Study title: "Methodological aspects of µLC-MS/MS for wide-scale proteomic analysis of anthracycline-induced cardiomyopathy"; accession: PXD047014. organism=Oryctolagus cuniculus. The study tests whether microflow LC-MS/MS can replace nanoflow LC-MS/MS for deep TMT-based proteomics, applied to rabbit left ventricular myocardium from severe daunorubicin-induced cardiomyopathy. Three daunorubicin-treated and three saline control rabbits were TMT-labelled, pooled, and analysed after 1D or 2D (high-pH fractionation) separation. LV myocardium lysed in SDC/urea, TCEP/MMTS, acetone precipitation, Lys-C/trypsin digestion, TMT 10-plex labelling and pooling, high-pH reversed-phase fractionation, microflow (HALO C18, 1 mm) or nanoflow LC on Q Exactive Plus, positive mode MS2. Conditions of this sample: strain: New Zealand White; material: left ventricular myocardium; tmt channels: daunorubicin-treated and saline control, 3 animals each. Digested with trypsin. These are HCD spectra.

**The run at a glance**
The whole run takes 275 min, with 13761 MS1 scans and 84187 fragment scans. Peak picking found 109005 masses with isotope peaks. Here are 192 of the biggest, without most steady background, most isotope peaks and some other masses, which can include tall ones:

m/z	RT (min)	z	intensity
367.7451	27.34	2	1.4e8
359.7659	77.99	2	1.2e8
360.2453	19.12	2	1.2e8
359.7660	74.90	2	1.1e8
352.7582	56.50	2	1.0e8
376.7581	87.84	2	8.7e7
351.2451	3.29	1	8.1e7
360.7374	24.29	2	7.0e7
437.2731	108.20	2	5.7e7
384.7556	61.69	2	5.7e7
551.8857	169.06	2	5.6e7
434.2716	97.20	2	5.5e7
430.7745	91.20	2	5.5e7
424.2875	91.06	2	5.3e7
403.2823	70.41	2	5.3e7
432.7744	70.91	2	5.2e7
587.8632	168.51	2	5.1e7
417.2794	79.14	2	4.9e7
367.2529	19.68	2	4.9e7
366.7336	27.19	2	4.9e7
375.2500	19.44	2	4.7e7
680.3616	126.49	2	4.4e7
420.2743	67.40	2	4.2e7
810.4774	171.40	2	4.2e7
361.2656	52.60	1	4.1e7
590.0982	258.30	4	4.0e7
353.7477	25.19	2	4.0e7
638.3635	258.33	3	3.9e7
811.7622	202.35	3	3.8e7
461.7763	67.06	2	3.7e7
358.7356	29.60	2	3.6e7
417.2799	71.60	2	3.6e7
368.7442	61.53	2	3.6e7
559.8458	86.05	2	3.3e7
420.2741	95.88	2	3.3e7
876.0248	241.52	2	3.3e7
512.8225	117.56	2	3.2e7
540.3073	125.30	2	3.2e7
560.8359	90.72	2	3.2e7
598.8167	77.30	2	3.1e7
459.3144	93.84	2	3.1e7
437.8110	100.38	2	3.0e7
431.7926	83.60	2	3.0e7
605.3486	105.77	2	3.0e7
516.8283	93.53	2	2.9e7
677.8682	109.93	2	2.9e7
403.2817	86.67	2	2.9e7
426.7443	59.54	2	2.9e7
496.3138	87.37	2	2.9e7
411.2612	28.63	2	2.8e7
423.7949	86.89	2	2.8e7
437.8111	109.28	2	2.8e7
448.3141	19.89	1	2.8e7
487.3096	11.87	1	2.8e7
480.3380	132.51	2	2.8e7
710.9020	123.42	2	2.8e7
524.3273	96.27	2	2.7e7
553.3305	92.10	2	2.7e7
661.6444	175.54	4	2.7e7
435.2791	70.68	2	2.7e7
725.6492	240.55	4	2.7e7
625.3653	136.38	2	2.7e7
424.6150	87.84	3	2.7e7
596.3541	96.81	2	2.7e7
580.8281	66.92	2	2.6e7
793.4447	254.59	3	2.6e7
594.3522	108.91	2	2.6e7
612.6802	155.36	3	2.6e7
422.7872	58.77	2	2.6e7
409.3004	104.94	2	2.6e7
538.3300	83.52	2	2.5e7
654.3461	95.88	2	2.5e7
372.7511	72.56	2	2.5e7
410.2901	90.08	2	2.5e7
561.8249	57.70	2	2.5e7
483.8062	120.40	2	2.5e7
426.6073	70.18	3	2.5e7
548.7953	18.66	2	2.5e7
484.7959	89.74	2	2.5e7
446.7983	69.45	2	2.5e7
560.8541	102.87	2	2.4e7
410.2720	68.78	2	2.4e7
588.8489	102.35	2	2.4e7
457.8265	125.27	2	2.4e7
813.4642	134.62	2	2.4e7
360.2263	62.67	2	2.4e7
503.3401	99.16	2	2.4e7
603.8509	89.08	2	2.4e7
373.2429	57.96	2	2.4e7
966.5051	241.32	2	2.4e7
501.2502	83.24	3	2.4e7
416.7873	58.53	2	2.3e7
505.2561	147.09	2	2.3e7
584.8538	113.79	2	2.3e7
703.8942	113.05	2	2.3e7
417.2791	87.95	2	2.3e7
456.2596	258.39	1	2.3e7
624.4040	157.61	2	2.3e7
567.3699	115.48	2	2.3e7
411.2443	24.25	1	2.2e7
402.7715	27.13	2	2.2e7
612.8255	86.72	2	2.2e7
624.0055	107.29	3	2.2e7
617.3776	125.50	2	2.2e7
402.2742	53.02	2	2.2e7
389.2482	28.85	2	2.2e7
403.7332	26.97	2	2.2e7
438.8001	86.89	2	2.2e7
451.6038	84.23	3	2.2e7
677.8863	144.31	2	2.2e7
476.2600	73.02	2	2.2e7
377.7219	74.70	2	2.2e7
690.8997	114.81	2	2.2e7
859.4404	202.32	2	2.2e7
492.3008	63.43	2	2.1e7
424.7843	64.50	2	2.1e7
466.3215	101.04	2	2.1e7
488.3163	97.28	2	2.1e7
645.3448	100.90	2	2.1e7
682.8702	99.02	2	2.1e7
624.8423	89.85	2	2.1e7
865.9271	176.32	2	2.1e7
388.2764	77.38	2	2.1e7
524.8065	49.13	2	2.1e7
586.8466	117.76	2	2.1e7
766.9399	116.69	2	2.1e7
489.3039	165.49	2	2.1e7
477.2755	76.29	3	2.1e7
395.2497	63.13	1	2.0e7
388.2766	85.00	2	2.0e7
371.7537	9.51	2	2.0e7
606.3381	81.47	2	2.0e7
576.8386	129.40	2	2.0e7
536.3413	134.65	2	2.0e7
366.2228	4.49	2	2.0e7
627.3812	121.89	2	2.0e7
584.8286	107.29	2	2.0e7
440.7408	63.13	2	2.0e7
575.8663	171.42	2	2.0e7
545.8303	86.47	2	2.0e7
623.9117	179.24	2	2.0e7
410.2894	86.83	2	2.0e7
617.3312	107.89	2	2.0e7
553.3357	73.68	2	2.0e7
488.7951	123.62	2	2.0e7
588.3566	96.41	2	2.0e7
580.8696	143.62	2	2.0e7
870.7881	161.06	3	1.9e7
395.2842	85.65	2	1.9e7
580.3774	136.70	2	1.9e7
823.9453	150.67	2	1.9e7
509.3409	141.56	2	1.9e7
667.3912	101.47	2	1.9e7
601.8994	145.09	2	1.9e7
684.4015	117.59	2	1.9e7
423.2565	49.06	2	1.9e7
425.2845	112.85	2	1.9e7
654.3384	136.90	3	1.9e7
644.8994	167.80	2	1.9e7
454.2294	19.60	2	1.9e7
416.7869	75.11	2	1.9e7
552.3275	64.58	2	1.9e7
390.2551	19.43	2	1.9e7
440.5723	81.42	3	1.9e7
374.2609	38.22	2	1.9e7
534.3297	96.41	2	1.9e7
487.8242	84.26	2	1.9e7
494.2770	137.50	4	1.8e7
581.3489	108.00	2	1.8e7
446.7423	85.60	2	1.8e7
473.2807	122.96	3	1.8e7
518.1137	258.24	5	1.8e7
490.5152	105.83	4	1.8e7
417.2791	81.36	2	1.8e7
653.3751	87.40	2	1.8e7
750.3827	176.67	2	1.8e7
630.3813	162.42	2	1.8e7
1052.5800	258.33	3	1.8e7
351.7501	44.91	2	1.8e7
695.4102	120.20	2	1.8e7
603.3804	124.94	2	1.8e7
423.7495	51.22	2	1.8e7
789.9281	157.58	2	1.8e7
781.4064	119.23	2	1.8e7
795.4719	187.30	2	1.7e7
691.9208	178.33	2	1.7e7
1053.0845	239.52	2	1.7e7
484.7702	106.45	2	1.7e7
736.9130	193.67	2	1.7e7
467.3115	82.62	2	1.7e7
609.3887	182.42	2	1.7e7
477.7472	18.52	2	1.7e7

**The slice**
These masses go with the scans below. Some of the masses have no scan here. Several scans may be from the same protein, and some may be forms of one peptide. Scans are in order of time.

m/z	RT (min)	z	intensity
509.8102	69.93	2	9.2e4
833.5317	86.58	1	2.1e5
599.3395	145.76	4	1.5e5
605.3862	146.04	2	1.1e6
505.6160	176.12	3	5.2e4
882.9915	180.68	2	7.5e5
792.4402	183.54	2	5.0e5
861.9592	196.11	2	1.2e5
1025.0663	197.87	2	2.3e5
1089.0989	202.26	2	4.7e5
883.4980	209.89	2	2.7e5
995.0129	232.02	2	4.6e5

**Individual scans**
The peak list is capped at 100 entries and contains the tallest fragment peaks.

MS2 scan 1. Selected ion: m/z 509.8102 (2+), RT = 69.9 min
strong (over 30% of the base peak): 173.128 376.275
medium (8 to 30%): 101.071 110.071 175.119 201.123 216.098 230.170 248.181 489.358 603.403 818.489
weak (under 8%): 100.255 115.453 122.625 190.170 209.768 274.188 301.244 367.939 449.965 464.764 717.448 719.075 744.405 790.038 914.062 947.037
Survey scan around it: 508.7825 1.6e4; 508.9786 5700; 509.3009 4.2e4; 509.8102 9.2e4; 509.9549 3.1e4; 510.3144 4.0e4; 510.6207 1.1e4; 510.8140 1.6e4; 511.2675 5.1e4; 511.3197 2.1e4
Best hit: unassigned

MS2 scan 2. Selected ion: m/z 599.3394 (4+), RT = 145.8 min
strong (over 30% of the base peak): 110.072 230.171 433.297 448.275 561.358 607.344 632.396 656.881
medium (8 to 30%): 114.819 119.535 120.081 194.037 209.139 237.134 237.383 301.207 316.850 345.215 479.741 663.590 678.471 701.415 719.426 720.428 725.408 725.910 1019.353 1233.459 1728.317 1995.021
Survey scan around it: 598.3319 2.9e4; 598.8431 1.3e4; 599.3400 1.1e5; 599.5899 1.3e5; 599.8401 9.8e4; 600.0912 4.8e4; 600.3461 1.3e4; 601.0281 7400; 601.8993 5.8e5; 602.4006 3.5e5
Best hit: [+229.1629]-AFLASPEHVNRPINAN[+0.9840]GK[+229.1629]
Probability correct: 90%
Also possible: [+229.1629]-AFLASPEHVN[+0.9840]RPINANGK[+229.1629] 5%
Same sequence; the site is what is uncertain.
Source protein: glutathione transferase (GSTP1, G1U9R0)
Assigned peaks (top candidate):
immonium H 110.072
immonium F 120.081
internal-HV-CO 209.139
intact tag 230.171
internal-HV 237.134
b1 301.207
y2 433.297
b2 448.275
b3 561.358
y9++ 607.344
b4 632.396
y10++ 656.881
b5-H2O 701.415
b5 719.426
y11++ 725.408
y11++ isotope 725.910

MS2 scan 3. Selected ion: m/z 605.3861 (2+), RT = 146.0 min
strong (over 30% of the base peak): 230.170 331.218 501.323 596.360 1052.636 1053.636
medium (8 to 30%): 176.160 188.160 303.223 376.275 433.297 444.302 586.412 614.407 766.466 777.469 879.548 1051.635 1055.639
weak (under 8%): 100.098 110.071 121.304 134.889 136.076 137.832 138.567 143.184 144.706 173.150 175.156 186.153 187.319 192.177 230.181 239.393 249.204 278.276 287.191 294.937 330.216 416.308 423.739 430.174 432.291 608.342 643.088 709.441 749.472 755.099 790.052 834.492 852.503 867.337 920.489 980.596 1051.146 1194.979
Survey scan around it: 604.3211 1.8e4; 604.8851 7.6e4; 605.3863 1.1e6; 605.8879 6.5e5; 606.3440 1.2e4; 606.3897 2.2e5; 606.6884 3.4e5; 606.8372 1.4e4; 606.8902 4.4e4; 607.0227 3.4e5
Best hit: [+229.1629]-TLGIYGK[+229.1629]
Probability correct: 99%
Source protein: glutathione transferase (GSTP1, G1U9R0)
Assigned peaks:
immonium Y 136.076
intact tag 230.170
a1 303.223
b1 331.218
y1 376.275
a2 416.308
y2 433.297
b2 444.302
b3 501.323
a4 586.412
y3 596.360
b4 614.407
y4 709.441
a5 749.472
y5 766.466
b5 777.469
b6 834.492
y6 879.548

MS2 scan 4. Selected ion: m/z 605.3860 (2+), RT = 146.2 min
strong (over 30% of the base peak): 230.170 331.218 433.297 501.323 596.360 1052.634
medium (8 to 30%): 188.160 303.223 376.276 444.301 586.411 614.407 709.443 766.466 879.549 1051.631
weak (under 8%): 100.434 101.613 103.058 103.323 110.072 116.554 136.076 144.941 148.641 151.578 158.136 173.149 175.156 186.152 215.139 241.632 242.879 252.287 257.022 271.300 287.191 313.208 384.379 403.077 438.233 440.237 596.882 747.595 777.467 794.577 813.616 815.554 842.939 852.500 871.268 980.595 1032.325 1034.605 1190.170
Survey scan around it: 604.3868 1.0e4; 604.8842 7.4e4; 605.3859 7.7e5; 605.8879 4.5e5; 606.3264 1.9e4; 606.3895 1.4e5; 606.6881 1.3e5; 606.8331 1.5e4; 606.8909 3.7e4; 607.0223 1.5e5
Same precursor as scan 3 and at about the same time. Recurring here: that scan's b4, b5, y1, y2, y3, y4, y5 and y6.
Best hit: [+229.1629]-TLGIYGK[+229.1629]
Probability correct: 99%
Source protein: glutathione transferase (GSTP1, G1U9R0)
Assigned peaks:
immonium Y 136.076
intact tag 230.170
a1 303.223
b1 331.218
y1 376.276
y2 433.297
b2 444.301
b3 501.323
a4 586.411
y3 596.360
b4 614.407
y4 709.443
y5 766.466
b5 777.467
y6 879.549

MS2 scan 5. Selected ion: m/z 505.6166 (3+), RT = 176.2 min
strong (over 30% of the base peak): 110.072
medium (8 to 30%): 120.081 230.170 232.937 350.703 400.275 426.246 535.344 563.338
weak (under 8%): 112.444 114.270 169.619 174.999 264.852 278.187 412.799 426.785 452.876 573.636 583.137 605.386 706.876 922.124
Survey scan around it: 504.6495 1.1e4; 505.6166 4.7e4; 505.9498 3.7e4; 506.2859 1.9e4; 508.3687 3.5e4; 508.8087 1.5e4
Best hit: [+229.1629]-LGYHFELPGPR
Probability correct: 90%
Source protein: Leiomodin-2 (LMOD2, A0A5F9CAR8)
Assigned peaks:
immonium H 110.072
immonium F 120.081
intact tag 230.170
b4++ 350.703
b2 400.275
y4 426.246
a3 535.344
b3 563.338

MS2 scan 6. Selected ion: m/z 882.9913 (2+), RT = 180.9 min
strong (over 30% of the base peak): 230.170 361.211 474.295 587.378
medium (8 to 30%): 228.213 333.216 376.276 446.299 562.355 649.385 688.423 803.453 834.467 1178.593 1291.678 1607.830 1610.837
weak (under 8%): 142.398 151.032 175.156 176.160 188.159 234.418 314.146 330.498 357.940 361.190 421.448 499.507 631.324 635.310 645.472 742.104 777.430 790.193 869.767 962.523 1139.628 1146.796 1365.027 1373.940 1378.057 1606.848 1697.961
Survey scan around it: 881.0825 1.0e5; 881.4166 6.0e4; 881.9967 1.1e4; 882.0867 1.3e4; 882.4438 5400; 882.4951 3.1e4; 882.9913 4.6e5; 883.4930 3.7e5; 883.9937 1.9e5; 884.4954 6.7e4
Best hit: [+229.1629]-MLLTDQGQSWK[+229.1629]
Probability correct: 99%
Source protein: glutathione transferase (GSTP1, G1U9R0)
Assigned peaks:
intact tag 230.170
internal-QGQ 314.146
a1 333.216
b1 361.211
y1 376.276
a2 446.299
b2 474.295
y2 562.355
b3 587.378
y3 649.385
b4 688.423
b5 803.453
y5 834.467
y6 962.523
y8 1178.593
y9 1291.678

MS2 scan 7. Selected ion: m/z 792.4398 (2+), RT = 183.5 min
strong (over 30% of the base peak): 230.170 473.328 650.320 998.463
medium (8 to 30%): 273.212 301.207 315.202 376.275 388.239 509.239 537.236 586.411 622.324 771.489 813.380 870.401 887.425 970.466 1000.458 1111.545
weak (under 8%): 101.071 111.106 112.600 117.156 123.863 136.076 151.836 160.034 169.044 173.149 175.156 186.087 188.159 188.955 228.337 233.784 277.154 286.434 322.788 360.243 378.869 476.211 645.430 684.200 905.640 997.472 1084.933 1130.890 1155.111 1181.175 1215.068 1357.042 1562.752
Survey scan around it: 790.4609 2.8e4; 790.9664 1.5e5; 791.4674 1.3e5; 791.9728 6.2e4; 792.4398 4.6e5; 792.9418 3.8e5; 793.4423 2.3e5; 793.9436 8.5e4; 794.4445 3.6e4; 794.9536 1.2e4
Best hit: [+229.1629]-ASC[+45.9877]LYGQLPK[+229.1629]
Probability correct: 99%
Source protein: glutathione transferase (GSTP1, G1U9R0)
Assigned peaks:
immonium Q 101.071
immonium Y 136.076
internal-GQ 186.087
intact tag 230.170
a1 273.212
internal-LY 277.154
b1 301.207
a2 360.243
y1 376.275
b2 388.239
y2 473.328
a3 509.239
b3 537.236
y3 586.411
a4 622.324
b4 650.320
y5 771.489
b5 813.380
b6 870.401
a7 970.466
b7 998.463
b8 1111.545

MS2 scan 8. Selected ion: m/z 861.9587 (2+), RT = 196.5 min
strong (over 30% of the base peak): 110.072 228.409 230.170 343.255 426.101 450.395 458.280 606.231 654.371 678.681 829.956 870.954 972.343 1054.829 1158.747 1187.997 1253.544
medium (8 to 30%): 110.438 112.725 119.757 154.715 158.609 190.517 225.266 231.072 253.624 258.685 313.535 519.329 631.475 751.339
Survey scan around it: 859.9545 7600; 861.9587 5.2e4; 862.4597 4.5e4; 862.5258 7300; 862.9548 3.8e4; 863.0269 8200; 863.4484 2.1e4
Best hit: none found

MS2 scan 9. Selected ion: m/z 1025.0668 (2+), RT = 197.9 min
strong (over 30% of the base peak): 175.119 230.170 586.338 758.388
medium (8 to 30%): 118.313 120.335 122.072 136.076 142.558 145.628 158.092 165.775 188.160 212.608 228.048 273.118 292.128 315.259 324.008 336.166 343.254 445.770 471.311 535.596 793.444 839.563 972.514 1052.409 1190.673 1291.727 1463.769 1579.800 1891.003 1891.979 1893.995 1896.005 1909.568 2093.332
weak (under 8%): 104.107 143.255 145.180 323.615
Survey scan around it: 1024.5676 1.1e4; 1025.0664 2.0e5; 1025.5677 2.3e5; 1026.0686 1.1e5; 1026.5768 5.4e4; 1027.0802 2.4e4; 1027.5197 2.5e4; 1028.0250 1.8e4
Best hit: [+229.1629]-LQDGDLTLYQSNAILR
Probability correct: 90%
Source protein: glutathione transferase (GSTP1, G1U9R0)
Assigned peaks:
immonium Y 136.076
y1-NH3 158.092
y1 175.119
intact tag 230.170
internal-SNA 273.118
a1 315.259
b1 343.254
b2 471.311
b3 586.338
b5 758.388
b7 972.514
y11 1291.727
b11 1463.769

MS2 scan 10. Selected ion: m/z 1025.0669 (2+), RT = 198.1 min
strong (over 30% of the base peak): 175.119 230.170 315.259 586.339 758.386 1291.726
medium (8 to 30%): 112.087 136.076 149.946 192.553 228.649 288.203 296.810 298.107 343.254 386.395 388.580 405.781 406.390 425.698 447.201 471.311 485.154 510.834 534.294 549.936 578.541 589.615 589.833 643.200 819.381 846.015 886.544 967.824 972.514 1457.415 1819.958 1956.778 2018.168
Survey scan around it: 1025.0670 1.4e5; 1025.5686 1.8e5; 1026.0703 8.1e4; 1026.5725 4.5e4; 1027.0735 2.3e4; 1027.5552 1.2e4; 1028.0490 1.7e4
The same precursor as scan 9 and at about the same time. The peaks in common include scan 9's b1, b2, b3, b5, b7, y1 and y11.
Best hit: [+229.1629]-LQDGDLTLYQSNAILR
Probability correct: 99%
Source protein: glutathione transferase (GSTP1, G1U9R0)
Assigned peaks:
immonium R-NH3 112.087
immonium Y 136.076
y1 175.119
intact tag 230.170
y2 288.203
a1 315.259
b1 343.254
b2 471.311
b3 586.339
y10++ 589.833
b5 758.386
b7 972.514
y11 1291.726

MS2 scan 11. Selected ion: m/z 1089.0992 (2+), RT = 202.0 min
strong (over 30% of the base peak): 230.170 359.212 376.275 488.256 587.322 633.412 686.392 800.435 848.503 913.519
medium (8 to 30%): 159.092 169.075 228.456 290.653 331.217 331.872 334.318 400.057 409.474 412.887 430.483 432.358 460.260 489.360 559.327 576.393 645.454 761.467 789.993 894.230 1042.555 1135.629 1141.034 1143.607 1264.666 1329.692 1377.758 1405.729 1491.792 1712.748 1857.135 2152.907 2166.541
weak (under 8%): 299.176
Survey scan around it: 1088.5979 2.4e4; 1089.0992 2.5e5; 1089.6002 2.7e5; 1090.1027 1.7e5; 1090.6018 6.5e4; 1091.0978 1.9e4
Best hit: [+229.1629]-EEVVNLETWSQGSLK[+229.1629]
Probability correct: 99%
Source protein: glutathione transferase (GSTP1, G1U9R0)
Assigned peaks:
immonium W 159.092
intact tag 230.170
a1 331.217
b1 359.212
y1 376.275
a2 460.260
b2 488.256
y2 489.360
a3 559.327
y3 576.393
b3 587.322
y4 633.412
b4 686.392
y5 761.467
b5 800.435
y6 848.503
b6 913.519
b7 1042.555
y8 1135.629
b8 1143.607
y9 1264.666
b9 1329.692
y10 1377.758
y11 1491.792

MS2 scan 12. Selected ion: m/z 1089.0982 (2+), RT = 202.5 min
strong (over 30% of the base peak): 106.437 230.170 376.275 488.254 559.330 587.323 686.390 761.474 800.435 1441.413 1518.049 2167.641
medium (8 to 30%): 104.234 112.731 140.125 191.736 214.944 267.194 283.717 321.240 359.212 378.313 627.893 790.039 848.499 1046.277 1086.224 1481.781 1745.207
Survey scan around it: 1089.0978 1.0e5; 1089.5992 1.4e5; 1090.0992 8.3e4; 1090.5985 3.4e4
The same precursor as scan 11 and at about the same time. Shared peaks include scan 11's b1, b2, b3, b4, b5, y1, y5 and y6.
Best hit: [+229.1629]-EEVVNLETWSQGSLK[+229.1629]
Probability correct: 99%
Source protein: glutathione transferase (GSTP1, G1U9R0)
Assigned peaks:
intact tag 230.170
b1 359.212
y1 376.275
b2 488.254
a3 559.330
b3 587.323
b4 686.390
y5 761.474
b5 800.435
y6 848.499

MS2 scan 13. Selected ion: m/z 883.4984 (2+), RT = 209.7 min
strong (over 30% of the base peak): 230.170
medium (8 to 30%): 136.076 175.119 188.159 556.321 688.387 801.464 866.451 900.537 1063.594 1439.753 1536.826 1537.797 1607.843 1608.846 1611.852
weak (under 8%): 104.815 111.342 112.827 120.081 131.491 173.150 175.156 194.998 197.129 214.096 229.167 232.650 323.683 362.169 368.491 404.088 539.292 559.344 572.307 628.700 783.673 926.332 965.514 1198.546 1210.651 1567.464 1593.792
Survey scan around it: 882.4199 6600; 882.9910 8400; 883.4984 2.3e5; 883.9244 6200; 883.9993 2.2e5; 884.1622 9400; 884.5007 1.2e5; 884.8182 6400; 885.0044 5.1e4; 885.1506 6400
Best hit: [+229.1629]-PPYTIVYFPVQGR
Probability correct: 99%
Source protein: glutathione transferase (GSTP1, G1U9R0)
Assigned peaks:
immonium F 120.081
immonium Y 136.076
y1 175.119
intact tag 230.170
internal-PYT 362.169
y5-NH3 539.292
y5 556.321
a3 559.344
b4 688.387
b5 801.464
y7 866.451
b6 900.537
y8 965.514
b7 1063.594
b8 1210.651
y12 1439.753

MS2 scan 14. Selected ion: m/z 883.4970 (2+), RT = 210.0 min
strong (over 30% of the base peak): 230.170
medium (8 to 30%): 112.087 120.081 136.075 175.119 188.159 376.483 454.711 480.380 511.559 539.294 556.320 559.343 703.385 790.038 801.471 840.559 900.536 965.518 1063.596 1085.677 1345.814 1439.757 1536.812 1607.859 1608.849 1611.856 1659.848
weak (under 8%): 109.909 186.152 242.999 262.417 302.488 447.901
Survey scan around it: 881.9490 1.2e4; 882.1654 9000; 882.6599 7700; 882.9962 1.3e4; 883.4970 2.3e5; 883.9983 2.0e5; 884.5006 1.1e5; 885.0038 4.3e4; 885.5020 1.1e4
The same precursor as scan 13 and at about the same time. Shared peaks include that scan's b5, b6, b7, y1, y5, y8 and y12.
Best hit: [+229.1629]-PPYTIVYFPVQGR
Probability correct: 99%
Source protein: glutathione transferase (GSTP1, G1U9R0)
Assigned peaks:
immonium R-NH3 112.087
immonium F 120.081
immonium Y 136.075
y1 175.119
intact tag 230.170
y5-NH3 539.294
y5 556.320
a3 559.343
y6 703.385
b5 801.471
b6 900.536
y8 965.518
b7 1063.596
y12 1439.757

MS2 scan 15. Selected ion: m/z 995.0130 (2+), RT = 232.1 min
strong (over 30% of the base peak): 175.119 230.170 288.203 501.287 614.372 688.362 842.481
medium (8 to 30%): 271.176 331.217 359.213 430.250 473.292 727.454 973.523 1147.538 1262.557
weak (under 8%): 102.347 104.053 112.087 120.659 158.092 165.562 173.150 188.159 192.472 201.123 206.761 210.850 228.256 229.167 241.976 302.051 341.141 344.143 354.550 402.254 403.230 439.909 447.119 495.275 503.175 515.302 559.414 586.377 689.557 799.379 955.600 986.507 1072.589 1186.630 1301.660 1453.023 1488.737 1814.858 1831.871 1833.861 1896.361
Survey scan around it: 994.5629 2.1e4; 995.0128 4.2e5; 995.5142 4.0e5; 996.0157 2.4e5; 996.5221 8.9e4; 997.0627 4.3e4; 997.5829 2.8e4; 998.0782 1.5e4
Best hit: [+229.1629]-EAALLDMVNDGVEDLR
Probability correct: 99%
Source protein: glutathione transferase (GSTP1, G1U9R0)
Assigned peaks:
immonium M 104.053
immonium R-NH3 112.087
y1-NH3 158.092
y1 175.119
intact tag 230.170
y2-NH3 271.176
y2 288.203
a1 331.217
internal-VED 344.143
b1 359.213
a2 402.254
y3 403.230
b2 430.250
a3 473.292
b3 501.287
a4 586.377
b4 614.372
y6 688.362
b5 727.454
b6 842.481
b7 973.523
p-NH3++ 986.507
b8 1072.589
y10 1147.538
b9 1186.630
y11 1262.557
b10 1301.660
y13 1488.737

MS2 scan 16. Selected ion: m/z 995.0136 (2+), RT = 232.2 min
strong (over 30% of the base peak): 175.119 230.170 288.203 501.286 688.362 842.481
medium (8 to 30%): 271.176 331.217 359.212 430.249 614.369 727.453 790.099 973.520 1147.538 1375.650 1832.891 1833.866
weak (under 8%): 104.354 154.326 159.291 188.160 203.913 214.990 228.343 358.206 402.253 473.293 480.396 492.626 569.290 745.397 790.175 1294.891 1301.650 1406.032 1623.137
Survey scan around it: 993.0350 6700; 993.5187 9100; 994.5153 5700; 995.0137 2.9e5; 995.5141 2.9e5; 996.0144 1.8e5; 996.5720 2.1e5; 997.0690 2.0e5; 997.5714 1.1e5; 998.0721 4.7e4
The same precursor as scan 15 and at about the same time. Recurring here: scan 15's b5, b6, b7, b10, y1, y2, y6 and y10.
Best hit: [+229.1629]-EAALLDMVNDGVEDLR
Probability correct: 99%
Source protein: glutathione transferase (GSTP1, G1U9R0)
Assigned peaks:
y1 175.119
intact tag 230.170
y2-NH3 271.176
y2 288.203
a1 331.217
b1 359.212
a2 402.253
b2 430.249
a3 473.293
b3 501.286
b4 614.369
y6 688.362
b5 727.453
b6 842.481
b7 973.520
y10 1147.538
b10 1301.650
y12 1375.650

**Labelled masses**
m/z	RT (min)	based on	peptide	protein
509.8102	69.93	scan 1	unlabelled	-
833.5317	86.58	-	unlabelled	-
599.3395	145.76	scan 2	[+229.1629]-AFLASPEHVNRPINAN[+0.9840]GK[+229.1629] (site uncertain)	GSTP1
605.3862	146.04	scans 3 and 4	[+229.1629]-TLGIYGK[+229.1629]	GSTP1
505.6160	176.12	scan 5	[+229.1629]-LGYHFELPGPR	LMOD2
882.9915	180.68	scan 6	[+229.1629]-MLLTDQGQSWK[+229.1629]	GSTP1
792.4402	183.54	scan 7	[+229.1629]-ASC[+45.9877]LYGQLPK[+229.1629]	GSTP1
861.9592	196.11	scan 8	unlabelled	-
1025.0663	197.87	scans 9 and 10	[+229.1629]-LQDGDLTLYQSNAILR	GSTP1
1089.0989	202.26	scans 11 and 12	[+229.1629]-EEVVNLETWSQGSLK[+229.1629]	GSTP1
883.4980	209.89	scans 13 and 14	[+229.1629]-PPYTIVYFPVQGR	GSTP1
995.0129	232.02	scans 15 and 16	[+229.1629]-EAALLDMVNDGVEDLR	GSTP1

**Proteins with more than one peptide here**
- Scans 2, 3, 4, 6, 7, 9, 10, 11, 12, 13, 14, 15 and 16: 8 peptides of glutathione transferase (GSTP1, G1U9R0). These scans cover residues 228-240, 246-297, 302-308, 312-327 and 418-435 of its 436 residues.